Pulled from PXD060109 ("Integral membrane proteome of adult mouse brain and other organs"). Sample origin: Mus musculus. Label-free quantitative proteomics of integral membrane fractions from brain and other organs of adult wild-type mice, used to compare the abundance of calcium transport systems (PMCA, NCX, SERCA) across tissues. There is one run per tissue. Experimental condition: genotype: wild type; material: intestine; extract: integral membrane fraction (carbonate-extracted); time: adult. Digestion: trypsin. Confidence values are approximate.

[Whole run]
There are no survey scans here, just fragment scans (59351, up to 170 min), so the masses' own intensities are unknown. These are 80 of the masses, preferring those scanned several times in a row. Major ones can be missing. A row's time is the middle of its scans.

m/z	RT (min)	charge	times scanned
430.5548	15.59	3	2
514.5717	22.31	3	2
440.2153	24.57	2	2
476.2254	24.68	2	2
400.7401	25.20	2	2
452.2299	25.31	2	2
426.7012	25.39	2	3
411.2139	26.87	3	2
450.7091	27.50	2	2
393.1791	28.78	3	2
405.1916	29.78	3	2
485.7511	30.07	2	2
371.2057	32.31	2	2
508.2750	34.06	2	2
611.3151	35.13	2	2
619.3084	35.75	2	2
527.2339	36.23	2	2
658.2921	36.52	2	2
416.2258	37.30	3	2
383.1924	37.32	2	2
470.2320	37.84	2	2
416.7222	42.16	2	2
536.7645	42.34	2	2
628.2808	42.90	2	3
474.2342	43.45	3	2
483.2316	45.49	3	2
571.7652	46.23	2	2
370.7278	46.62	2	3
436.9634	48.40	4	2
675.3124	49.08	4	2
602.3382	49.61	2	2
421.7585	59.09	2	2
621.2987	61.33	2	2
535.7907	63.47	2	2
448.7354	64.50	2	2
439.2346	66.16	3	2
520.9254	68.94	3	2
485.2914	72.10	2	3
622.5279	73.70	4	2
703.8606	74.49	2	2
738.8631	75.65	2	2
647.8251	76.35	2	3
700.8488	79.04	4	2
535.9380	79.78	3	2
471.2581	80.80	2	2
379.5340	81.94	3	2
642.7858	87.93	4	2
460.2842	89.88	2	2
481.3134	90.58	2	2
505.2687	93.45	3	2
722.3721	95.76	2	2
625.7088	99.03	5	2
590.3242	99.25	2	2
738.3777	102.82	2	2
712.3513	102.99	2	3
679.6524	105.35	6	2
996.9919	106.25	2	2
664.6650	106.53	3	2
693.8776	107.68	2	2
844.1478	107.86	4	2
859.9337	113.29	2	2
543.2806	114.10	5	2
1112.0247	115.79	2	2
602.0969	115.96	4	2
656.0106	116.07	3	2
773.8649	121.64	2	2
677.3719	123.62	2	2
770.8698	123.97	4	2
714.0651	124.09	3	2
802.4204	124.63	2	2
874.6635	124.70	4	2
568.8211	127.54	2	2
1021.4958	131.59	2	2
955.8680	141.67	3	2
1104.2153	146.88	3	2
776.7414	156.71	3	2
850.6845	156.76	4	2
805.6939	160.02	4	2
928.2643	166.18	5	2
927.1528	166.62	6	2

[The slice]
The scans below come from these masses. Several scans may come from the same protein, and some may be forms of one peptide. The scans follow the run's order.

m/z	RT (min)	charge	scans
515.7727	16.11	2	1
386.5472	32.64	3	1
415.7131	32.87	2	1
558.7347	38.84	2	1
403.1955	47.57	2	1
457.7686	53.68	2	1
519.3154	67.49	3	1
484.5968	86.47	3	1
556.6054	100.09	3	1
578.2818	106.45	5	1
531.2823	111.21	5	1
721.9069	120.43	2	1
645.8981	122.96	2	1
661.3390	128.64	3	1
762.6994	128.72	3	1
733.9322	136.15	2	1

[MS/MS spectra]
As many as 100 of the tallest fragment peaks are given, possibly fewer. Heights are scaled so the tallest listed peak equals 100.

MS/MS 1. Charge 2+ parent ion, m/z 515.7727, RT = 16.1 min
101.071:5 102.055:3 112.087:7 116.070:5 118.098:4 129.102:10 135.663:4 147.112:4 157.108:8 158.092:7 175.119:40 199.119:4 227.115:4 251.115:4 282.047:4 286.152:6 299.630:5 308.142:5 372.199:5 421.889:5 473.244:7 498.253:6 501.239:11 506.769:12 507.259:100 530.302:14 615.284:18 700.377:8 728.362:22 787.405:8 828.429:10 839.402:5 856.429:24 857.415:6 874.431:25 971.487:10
Candidates:
* RSQENLQR - 0.99
From: Myosin XVB (Myo15b, I7HPW8)
Fragment annotation:
ion	m/z
y1	175.119
y4	530.302
y6	787.405
y7	874.431
b3	372.199
b4	501.239
b5	615.284
b5++	308.142
b6	728.362
b7	856.429
y1-H2O	157.108
y1-NH3	158.092
y2-NH3	286.152
y7-NH3	857.415
b2-NH3	227.115
b5-NH3++	299.630
b7-NH3	839.402
a4	473.244
a6	700.377
a7	828.429
p-H2O++	506.769
p-NH3++	507.259
imm Q	101.071
imm E	102.055
imm R-NH3	112.087

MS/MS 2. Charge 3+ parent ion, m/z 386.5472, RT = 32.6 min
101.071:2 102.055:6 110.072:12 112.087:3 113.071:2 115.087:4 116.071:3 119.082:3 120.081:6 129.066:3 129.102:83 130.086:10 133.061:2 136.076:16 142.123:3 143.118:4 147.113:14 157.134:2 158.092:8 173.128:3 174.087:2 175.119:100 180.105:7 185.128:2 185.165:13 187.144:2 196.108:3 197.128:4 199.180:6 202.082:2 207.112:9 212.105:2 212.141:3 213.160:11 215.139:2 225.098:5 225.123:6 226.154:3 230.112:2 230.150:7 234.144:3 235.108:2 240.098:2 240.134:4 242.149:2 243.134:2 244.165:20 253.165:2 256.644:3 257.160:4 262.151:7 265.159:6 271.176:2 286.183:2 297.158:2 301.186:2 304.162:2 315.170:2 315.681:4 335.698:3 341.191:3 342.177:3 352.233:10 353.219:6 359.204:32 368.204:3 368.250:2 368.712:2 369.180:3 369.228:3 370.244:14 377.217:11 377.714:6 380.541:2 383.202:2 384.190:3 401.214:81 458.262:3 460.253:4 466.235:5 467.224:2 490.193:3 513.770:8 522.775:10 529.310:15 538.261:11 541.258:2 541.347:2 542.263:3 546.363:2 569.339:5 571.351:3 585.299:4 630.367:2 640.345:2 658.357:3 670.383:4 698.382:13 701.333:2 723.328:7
Candidates:
* LLRGEETPSR - 0.99
From: Vesicle transport protein SFT2C (Sft2d3, Q9CSV6)
Fragment annotation:
ion	m/z
y1	175.119
y2	262.151
y3	359.204
y3++	180.105
y4	460.253
y8++	466.235
y9++	522.775
b5	569.339
b6	698.382
y1-NH3	158.092
y3-H2O	341.191
y3-NH3	342.177
y9-H2O++	513.770
b4-NH3++	212.141
a2	199.180
a5	541.347
p-H2O+++	380.541
imm E	102.055
imm R-NH3	112.087

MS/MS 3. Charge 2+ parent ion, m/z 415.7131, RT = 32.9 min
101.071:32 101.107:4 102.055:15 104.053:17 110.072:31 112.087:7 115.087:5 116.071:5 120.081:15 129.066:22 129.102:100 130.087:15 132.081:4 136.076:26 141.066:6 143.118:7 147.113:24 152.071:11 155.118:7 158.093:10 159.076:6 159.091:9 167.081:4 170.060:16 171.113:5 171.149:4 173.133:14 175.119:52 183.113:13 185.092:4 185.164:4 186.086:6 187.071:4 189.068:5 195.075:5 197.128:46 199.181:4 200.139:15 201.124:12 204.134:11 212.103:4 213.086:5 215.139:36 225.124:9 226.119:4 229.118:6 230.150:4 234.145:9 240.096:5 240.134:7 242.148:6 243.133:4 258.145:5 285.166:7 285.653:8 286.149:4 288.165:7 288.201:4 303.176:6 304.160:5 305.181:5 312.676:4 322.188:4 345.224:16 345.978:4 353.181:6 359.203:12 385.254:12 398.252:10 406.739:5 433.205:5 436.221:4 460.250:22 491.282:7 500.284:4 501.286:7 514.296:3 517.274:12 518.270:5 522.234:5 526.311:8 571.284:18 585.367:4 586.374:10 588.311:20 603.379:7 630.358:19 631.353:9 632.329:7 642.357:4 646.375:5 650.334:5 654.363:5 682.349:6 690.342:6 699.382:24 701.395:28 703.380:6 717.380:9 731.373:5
Candidates:
* MGQEPIR - 0.90
From: Myosin XVB (Myo15b, I7HPW8)
Fragment annotation:
ion	m/z
y1	175.119
y2	288.201
y3	385.254
y4	514.296
y5	642.357
y6	699.382
b2	189.068
y1-NH3	158.093
y5-H2O++	312.676
y6-NH3	682.349
imm Q	101.071
imm E	102.055
imm M	104.053
imm R-NH3	112.087
Likely co-fragmented peptide: RQLQQVGTVSK (3+, m/z 415.24): y1 147.113, y2 234.145, b2 285.166, b3 398.252, y5 491.282, b4 526.311, b5 654.363

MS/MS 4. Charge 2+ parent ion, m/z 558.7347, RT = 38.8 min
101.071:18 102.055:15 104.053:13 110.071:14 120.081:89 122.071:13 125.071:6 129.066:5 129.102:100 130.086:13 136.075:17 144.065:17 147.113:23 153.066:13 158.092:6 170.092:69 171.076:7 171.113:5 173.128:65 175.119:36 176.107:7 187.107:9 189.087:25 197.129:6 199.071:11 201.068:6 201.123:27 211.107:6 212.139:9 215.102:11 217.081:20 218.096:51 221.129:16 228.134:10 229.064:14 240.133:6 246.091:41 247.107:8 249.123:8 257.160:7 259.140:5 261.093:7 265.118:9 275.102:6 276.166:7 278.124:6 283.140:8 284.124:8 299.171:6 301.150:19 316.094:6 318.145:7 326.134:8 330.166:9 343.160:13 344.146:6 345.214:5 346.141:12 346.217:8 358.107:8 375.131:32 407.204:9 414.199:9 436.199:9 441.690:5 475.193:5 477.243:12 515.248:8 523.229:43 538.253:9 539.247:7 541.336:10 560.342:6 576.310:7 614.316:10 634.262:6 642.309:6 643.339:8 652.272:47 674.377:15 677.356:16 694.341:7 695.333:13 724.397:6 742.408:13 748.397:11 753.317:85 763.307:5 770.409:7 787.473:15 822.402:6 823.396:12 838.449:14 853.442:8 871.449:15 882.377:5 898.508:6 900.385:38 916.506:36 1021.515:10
Candidates:
* DTFTESC(cam)TR - 0.99
From: Myosin XVB (Myo15b, I7HPW8)
Fragment annotation:
ion	m/z
y1	175.119
y2	276.166
y3	436.199
y4	523.229
y5	652.272
y6	753.317
y7	900.385
b2	217.081
y1-NH3	158.092
y2-NH3	259.140
y5-H2O	634.262
y7-H2O	882.377
y7-H2O++	441.690
b2-H2O	199.071
b3-H2O	346.141
a2	189.087
imm E	102.055
imm F	120.081
Likely co-fragmented peptide: TVEINGEKVK (2+, m/z 558.82): y1 147.113, b2 201.123, b3 330.166, y5 560.342, b6 614.316, y6 674.377, b8 871.449, y8 916.506

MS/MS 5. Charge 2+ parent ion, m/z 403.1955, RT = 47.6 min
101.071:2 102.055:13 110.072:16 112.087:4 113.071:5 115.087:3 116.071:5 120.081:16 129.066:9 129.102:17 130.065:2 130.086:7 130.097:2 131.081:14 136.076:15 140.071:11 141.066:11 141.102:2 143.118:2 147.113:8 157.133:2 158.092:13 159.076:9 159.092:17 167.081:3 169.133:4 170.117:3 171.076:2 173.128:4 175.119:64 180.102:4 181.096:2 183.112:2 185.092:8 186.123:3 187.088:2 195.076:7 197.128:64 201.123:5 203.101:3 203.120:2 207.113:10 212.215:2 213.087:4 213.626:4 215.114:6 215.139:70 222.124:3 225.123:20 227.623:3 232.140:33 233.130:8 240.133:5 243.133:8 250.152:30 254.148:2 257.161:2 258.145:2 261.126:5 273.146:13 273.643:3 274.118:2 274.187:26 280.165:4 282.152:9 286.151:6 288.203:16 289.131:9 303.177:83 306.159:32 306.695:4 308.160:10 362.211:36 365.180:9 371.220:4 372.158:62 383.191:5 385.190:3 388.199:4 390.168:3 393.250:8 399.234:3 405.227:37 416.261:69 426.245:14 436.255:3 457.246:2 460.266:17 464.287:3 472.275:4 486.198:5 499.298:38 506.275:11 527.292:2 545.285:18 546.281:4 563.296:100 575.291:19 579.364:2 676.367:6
Candidates: unidentified

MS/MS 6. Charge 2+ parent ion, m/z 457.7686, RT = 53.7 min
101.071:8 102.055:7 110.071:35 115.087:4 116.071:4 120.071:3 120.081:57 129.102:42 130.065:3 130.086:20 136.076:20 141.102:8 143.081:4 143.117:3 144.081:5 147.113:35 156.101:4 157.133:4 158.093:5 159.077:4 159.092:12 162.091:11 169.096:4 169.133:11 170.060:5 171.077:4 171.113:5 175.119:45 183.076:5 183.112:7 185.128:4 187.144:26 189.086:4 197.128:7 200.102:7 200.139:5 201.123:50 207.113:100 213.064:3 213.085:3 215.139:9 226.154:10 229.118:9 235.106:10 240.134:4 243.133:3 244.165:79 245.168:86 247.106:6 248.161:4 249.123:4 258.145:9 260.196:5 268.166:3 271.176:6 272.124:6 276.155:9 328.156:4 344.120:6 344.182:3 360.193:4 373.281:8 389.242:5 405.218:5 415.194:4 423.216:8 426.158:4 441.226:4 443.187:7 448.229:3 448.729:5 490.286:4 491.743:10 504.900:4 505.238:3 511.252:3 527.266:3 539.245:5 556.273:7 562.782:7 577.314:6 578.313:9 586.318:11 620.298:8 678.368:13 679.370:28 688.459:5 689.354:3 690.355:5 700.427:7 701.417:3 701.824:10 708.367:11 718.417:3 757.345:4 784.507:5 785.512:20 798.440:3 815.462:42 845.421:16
Candidates: no peptide assigned

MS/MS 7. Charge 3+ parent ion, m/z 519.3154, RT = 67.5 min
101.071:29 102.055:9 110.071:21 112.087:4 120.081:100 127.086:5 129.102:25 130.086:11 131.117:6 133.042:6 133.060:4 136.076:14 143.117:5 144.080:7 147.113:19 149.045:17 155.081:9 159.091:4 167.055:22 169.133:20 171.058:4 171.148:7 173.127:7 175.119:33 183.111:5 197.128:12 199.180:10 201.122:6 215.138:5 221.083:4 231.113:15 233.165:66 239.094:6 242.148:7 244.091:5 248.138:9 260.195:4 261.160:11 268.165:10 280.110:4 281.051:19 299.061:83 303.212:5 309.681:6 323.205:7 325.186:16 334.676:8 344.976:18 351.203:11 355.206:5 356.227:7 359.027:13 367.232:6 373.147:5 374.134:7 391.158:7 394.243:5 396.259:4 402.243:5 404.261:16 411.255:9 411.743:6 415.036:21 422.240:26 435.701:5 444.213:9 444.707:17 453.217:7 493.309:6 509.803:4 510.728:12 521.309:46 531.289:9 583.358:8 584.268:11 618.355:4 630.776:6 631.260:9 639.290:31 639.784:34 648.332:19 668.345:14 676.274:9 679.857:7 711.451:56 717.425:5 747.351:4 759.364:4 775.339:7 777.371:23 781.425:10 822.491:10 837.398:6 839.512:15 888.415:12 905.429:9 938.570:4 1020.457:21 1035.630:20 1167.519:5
Candidates:
* PGPVAVPVQPTRPIK - 0.99
From: Myosin XVB (Myo15b, I7HPW8)
Fragment annotation:
ion	m/z
y1	147.113
y2	260.195
y6	711.451
y6++	356.227
y7	839.512
y8	938.570
y9	1035.630
b2	155.081
b4	351.203
b5	422.240
b6	521.309
b7	618.355
b8	717.425
y1-H2O	129.102
y1-NH3	130.086
y7-NH3	822.491
y7-H2O++	411.255
y7-NH3++	411.743
y9-NH3++	509.803
a2	127.086
a4	323.205
a5	394.243
a6	493.309
imm Q	101.071
imm R-NH3	112.087

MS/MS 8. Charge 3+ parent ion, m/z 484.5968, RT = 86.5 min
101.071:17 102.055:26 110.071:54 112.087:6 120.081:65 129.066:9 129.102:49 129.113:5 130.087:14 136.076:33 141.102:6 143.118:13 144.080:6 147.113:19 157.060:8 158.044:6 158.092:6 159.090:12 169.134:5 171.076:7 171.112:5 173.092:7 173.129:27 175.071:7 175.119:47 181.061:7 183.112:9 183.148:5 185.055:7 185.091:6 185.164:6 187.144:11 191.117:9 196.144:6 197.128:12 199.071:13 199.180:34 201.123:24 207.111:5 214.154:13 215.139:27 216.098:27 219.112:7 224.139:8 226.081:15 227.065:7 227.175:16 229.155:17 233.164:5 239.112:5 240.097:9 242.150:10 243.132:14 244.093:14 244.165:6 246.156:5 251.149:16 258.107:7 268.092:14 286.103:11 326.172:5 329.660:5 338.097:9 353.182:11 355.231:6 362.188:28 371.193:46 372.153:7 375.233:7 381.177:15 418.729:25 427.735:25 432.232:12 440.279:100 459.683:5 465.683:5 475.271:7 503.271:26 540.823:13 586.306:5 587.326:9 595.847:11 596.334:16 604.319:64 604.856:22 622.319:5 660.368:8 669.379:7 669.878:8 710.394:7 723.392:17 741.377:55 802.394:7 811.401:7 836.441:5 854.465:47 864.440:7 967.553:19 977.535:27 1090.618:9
Candidates:
* NEQLILHTAWAR - 0.99
From: Myosin XVB (Myo15b, I7HPW8)
Fragment annotation:
ion	m/z
y1	175.119
y2	246.156
y3	432.232
y4	503.271
y5	604.319
y6	741.377
y6++	371.193
y7	854.465
y7++	427.735
y8	967.553
y9++	540.823
y10++	604.856
y11++	669.379
b2	244.093
b3	372.153
y1-NH3	158.092
y5-H2O	586.306
y6-H2O++	362.188
y7-H2O	836.441
y7-H2O++	418.729
y8-H2O++	475.271
y10-H2O++	595.847
y10-NH3++	596.334
y11-H2O++	660.368
b2-H2O	226.081
b2-NH3	227.065
a2	216.098
internal TA	173.092
internal LI-CO	199.180
internal QL-CO	214.154
internal LI	227.175
internal HT	239.112
internal EQ-H2O	240.097
internal QL	242.150
internal LH	251.149
internal EQ	258.107
internal QLI	355.231
imm Q	101.071
imm E	102.055
imm H	110.071
imm R-NH3	112.087
imm R	129.113
imm W	159.090
y11++ 13C	669.878

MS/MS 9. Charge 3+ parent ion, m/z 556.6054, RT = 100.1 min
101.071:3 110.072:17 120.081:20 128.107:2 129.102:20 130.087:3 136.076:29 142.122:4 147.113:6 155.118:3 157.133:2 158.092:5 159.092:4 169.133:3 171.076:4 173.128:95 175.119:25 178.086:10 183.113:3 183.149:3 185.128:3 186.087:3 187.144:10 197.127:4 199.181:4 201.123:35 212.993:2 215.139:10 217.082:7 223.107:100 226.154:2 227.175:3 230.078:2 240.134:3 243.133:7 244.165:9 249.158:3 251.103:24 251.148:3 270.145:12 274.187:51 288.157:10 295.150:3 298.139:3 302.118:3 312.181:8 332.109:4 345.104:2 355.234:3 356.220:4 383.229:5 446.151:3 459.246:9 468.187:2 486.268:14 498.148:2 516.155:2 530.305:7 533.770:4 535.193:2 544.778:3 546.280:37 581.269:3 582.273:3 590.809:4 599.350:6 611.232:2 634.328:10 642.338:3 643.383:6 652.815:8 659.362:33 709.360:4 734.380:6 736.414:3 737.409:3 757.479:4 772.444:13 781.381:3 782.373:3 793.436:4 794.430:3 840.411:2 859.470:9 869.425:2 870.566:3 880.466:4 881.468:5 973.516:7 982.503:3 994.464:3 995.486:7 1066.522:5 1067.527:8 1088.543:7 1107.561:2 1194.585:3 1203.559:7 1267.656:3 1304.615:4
Candidates:
* SYITDDNSLLSFHR - 0.99
From: Myosin XVB (Myo15b, I7HPW8)
Fragment annotation:
ion	m/z
y1	175.119
y2	312.181
y3	459.246
y4	546.280
y5	659.362
y6	772.444
y7	859.470
y8	973.516
y9	1088.543
y9++	544.778
y10	1203.559
y11	1304.615
y11++	652.815
y12++	709.360
b2	251.103
y1-NH3	158.092
y2-NH3	295.150
y5-NH3	642.338
y13-NH3++	782.373
a2	223.107
internal IT-CO	187.144
internal IT-H2O	197.127
internal LL-CO	199.181
internal IT	215.139
internal TD	217.082
internal LL	227.175
internal DN	230.078
internal TDD	332.109
internal DDN	345.104
internal TDDN	446.151
imm H	110.072
imm F	120.081
imm Y	136.076
Likely co-fragmented peptide: SLSLSLADSGHLPDVR (3+, m/z 556.30): b2 201.123, y2 274.187, b3 288.157, y4 486.268, y5 599.350, y6 736.414, y7 793.436, y8 880.466, y9 995.486, y10 1066.522

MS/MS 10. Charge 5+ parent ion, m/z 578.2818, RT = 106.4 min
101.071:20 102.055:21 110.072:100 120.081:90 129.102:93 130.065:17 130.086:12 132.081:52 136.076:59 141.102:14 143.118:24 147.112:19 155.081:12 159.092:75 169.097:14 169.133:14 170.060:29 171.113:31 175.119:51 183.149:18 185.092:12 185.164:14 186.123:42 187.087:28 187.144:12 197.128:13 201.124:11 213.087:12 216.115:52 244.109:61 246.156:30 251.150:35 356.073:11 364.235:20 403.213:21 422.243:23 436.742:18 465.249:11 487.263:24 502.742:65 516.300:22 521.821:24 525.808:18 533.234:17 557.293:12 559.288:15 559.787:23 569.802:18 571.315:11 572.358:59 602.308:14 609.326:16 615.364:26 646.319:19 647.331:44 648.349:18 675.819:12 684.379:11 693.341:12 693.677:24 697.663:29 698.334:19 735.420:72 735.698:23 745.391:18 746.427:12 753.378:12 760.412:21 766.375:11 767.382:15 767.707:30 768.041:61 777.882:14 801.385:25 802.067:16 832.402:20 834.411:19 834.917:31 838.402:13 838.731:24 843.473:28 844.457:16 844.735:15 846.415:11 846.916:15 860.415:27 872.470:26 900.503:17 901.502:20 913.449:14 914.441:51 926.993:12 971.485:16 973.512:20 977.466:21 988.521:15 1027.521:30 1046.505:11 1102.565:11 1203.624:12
Candidates:
* LGWETPLHFDHSTYTETHYGQVLR - 0.99
From: Myosin XVB (Myo15b, I7HPW8)
Fragment annotation:
ion	m/z
y1	175.119
y5	572.358
y6	735.420
y7	872.470
y7++	436.742
y8	973.512
y8++	487.263
y9	1102.565
y10	1203.624
y10++	602.308
y13++	777.882
y14++	846.415
y16++	977.466
y17+++	697.663
y19+++	767.707
y20+++	801.385
b2	171.113
a2	143.118
imm Q	101.071
imm E	102.055
imm H	110.072
imm F	120.081
imm Y	136.076
imm W	159.092
y19+++ 13C	768.041
y14++ 13C	846.916

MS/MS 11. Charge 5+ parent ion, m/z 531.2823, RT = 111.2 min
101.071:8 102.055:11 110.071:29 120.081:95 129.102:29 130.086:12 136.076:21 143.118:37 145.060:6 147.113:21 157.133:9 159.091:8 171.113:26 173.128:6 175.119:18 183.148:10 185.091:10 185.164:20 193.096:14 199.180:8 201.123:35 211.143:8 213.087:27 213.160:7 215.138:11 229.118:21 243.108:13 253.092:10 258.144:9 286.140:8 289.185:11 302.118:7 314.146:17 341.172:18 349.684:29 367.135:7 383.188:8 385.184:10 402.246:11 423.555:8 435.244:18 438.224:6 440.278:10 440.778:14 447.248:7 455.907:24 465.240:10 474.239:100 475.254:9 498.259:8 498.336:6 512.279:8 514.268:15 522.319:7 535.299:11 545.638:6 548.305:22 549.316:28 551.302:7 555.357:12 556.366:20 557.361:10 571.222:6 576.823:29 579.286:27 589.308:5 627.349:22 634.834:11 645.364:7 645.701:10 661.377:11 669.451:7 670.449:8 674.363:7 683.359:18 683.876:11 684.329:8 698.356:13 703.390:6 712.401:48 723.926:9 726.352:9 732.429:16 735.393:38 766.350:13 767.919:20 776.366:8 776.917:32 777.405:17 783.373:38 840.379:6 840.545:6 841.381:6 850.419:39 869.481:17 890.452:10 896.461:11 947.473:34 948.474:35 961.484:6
Candidates: no reliable match
Several fragments fit a peptide of similar m/z: IPDWFLNR (2+, m/z 530.78): y1 175.119, b2 211.143, y3 402.246, y4 549.316, y5 735.393, y6 850.419, y7 947.473

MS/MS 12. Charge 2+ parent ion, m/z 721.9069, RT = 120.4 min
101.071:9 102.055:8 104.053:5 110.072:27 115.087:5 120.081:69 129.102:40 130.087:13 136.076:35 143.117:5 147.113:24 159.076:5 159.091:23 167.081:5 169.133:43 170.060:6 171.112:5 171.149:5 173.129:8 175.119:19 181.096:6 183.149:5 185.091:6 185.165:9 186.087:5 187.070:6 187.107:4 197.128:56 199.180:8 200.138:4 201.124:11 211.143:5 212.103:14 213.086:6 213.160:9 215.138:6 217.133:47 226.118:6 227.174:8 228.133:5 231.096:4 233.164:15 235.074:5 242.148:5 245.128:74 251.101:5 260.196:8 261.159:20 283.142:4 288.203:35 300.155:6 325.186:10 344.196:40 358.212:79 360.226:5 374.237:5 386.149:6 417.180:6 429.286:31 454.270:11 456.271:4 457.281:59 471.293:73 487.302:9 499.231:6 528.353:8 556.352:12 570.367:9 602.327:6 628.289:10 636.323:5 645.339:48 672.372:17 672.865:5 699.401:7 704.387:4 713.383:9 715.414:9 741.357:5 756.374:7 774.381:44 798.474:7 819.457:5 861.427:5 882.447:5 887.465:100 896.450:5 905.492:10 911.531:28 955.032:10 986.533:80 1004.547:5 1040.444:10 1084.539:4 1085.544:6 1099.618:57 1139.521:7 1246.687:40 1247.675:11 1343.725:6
Candidates:
* VPFLVLEC(pam)PNLK - 0.90
From: Oligosaccharyltransferase complex subunit OSTC (Ostc, Q78XF5)
Fragment annotation:
ion	m/z
y1	147.113
y2	260.196
y3	374.237
y4	471.293
y5	645.339
y6	774.381
y7	887.465
y8	986.533
y9	1099.618
y10	1246.687
y11++	672.372
b2	197.128
b3	344.196
b4	457.281
b5	556.352
b7	798.474
y1-H2O	129.102
y1-NH3	130.087
y4-NH3	454.270
y6-H2O	756.374
a2	169.133
a4	429.286
a5	528.353
internal LV-CO	185.165
internal NL-CO	200.138
internal PN	212.103
internal LV	213.160
internal PF-CO	217.133
internal NL	228.133
internal FL-CO	233.164
internal PF	245.128
internal FL	261.159
internal PNL	325.186
internal PFL	358.212
internal FLV	360.226
internal C(pam)PN	386.149
internal LEC(pam)	417.180
internal C(pam)PNL	499.231
internal PFLVL	570.367
imm E	102.055
imm F	120.081

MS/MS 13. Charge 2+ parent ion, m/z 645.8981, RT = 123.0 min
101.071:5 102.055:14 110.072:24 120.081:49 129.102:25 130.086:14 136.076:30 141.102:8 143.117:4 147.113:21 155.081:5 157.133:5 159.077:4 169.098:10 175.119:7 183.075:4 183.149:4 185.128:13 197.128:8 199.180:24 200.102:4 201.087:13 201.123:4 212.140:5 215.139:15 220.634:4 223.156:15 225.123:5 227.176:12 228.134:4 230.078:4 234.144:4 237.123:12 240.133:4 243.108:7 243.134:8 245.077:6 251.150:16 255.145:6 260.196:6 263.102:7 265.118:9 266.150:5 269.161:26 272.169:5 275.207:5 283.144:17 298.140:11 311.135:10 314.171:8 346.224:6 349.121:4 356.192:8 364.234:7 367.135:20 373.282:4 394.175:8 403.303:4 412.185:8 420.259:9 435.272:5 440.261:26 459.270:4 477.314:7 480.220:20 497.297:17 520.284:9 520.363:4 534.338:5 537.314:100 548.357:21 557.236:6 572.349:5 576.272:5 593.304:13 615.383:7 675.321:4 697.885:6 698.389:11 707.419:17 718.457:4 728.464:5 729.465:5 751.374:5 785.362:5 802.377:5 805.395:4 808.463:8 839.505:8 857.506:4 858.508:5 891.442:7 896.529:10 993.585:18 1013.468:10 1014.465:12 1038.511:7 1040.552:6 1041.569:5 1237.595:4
Candidates:
* LALPGPGLLGLNR - 0.90
From: Myosin XVB (Myo15b, I7HPW8)
Fragment annotation:
ion	m/z
y1	175.119
y4	459.270
y5	572.349
y8	839.505
y8++	420.259
y9	896.529
y10	993.585
y10++	497.297
b2	185.128
y9-NH3++	440.261
a2	157.133
Likely co-fragmented peptide: HILLAVANDEELNQLLK (3+, m/z 645.03): y1 147.113, b2 251.150, y2 260.196, b3 364.234, y3 373.282, b5 548.357, y5 615.383, b7 718.457, y6 728.464, y7 857.506

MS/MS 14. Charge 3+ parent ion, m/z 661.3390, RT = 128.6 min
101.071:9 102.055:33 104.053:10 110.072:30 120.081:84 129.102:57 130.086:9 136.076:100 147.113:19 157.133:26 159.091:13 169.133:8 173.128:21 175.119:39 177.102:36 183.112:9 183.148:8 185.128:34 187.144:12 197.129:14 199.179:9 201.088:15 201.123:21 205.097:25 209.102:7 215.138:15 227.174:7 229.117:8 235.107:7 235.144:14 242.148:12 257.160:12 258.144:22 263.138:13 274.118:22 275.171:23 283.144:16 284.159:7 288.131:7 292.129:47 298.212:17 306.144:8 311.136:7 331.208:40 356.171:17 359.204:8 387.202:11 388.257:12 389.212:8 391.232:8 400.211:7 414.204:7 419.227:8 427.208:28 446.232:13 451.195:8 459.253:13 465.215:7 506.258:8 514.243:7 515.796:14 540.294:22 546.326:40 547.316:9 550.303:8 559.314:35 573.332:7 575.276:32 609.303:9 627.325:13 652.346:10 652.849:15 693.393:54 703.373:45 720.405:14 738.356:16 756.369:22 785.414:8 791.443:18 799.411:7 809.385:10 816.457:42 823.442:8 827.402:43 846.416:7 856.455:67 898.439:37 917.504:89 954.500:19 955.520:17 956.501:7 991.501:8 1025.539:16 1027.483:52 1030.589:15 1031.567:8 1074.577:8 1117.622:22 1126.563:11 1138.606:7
Candidates:
* AFHALSEAAEVYFSAIQK - 0.99
From: BAR/IMD domain-containing adapter protein 2-like 2 (Baiap2l2, Q80Y61)
Fragment annotation:
ion	m/z
y1	147.113
y2	275.171
y3	388.257
y5	546.326
y6	693.393
y7	856.455
y8	955.520
b3	356.171
b4	427.208
b5	540.294
b6	627.325
b7	756.369
b8	827.402
b8++	414.204
b9	898.439
b10	1027.483
b10++	514.243
b11	1126.563
y1-H2O	129.102
y1-NH3	130.086
y2-H2O	257.160
y2-NH3	258.144
b7-H2O	738.356
b8-H2O	809.385
a8	799.411
p++	991.501
internal FSA	306.144
internal FSAI	419.227
imm Q	101.071
imm E	102.055
imm H	110.072
imm F	120.081
imm Y	136.076

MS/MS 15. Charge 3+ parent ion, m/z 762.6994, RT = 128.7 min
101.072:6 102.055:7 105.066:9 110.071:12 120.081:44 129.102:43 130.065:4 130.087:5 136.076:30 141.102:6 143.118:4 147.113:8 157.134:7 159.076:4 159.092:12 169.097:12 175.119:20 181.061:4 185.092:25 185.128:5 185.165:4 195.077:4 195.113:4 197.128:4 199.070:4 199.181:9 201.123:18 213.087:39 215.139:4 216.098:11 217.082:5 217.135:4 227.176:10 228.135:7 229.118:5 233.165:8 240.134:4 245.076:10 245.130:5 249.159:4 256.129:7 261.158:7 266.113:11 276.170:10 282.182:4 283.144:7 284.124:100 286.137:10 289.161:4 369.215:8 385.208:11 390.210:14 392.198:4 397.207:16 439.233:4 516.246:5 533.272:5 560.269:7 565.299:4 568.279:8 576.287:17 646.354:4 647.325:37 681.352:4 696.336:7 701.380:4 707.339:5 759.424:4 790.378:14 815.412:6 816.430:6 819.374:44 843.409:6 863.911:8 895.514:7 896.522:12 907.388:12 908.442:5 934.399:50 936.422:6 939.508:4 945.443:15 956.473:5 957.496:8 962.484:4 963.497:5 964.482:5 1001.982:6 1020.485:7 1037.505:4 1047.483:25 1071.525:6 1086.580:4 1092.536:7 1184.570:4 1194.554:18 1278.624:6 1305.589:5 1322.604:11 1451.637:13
Candidates:
* DPAIYFKEQFLDGDAWTNR - 0.99
From: Calreticulin (Calr, P14211)
Fragment annotation:
ion	m/z
y1	175.119
y2	289.161
y3	390.210
y4	576.287
y5	647.325
y7	819.374
y8	934.399
y9	1047.483
y10	1194.554
y11	1322.604
y13++	790.378
y14++	863.911
y15++	945.443
y16++	1001.982
y17++	1037.505
b2	213.087
b3	284.124
b4	397.207
b5	560.269
b6	707.339
b8	964.482
b9	1092.536
y11-NH3	1305.589
b2-H2O	195.077
b3-H2O	266.113
a2	185.092
a3	256.129
a4	369.215
internal PA-CO	141.102
internal AI-CO	157.134
internal PA	169.097
internal AI	185.128
internal LD-CO	201.123
internal TN	216.098
internal LD	229.118
internal FL-CO	233.165
internal FL	261.158
internal FK	276.170
internal PAI	282.182
internal LDG	286.137
internal YFK	439.233
internal FKEQ	533.272
internal YFKE	568.279
imm Q	101.072
imm E	102.055
imm F	120.081
imm Y	136.076
imm W	159.092

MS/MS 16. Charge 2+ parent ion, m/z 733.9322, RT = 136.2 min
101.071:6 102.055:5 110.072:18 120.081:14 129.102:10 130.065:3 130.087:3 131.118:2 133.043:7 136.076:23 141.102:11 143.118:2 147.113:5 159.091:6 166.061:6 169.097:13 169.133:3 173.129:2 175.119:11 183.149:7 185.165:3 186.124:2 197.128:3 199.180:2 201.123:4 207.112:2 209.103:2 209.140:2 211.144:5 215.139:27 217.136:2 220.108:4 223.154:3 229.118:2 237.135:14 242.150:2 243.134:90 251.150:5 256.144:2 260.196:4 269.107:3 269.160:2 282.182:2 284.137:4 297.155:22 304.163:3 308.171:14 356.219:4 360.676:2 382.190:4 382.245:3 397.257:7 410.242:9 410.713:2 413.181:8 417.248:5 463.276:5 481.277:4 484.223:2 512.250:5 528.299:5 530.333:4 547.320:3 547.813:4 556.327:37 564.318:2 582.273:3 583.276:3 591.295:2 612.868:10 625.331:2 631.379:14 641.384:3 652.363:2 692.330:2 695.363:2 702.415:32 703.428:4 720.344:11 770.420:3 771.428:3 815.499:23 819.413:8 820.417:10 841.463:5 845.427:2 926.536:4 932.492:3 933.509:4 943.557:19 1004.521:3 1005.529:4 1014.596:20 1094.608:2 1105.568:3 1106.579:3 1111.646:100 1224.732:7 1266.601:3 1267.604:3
Candidates:
* LEIPAQLATLLER - 0.99
From: Myosin XVB (Myo15b, I7HPW8)
Fragment annotation:
ion	m/z
y1	175.119
y2	304.163
y3	417.248
y4	530.333
y5	631.379
y6	702.415
y7	815.499
y8	943.557
y9	1014.596
y10	1111.646
y10++	556.327
y11	1224.732
y11++	612.868
b2	243.134
b3	356.219
b6	652.363
y8-NH3	926.536
y8-H2O++	463.276
y10-H2O++	547.320
y10-NH3++	547.813
a2	215.139
internal PA-CO	141.102
internal PA	169.097
internal IP-CO	183.149
internal IP	211.144
internal QL	242.150
internal IPA	282.182
internal PAQ	297.155
internal IPAQ	410.242
internal PAQLA	481.277
imm Q	101.071
imm E	102.055
Likely co-fragmented peptide: VHAPWEVLC(cam)TYAEIMHIK (3+, m/z 733.04): y1 147.113, b2 237.135, y2 260.196, b3 308.171, y3 397.257, y4 528.299, y5 641.384, b6 720.344, y6 770.420, b7 819.413, y7 841.463, y8 1004.521, y9 1105.568

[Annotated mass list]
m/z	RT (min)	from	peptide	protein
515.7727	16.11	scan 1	RSQENLQR	Myo15b
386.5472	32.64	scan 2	LLRGEETPSR	Sft2d3
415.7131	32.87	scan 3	MGQEPIR	Myo15b
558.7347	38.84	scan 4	DTFTESC(cam)TR	Myo15b
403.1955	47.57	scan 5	no label	-
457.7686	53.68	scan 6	no label	-
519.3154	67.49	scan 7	PGPVAVPVQPTRPIK	Myo15b
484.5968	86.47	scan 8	NEQLILHTAWAR	Myo15b
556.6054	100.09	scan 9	SYITDDNSLLSFHR	Myo15b
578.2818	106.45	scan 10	LGWETPLHFDHSTYTETHYGQVLR	Myo15b
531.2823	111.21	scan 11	no label	-
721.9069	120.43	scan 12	VPFLVLEC(pam)PNLK	Ostc
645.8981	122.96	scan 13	LALPGPGLLGLNR	Myo15b
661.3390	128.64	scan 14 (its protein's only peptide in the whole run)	AFHALSEAAEVYFSAIQK	Baiap2l2 (rests on one peptide)
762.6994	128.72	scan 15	DPAIYFKEQFLDGDAWTNR	Calr
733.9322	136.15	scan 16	LEIPAQLATLLER	Myo15b

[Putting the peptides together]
- Scans 1, 3, 4, 7, 8, 9, 10, 13 and 16: 9 peptides of Myosin XVB (Myo15b, I7HPW8). These scans cover residues 1428-1440, 1980-1986, 2104-2118, 2281-2289, 2403-2414, 2439-2452, 2700-2707, 2814-2837 and 2940-2952 of its 3033 residues.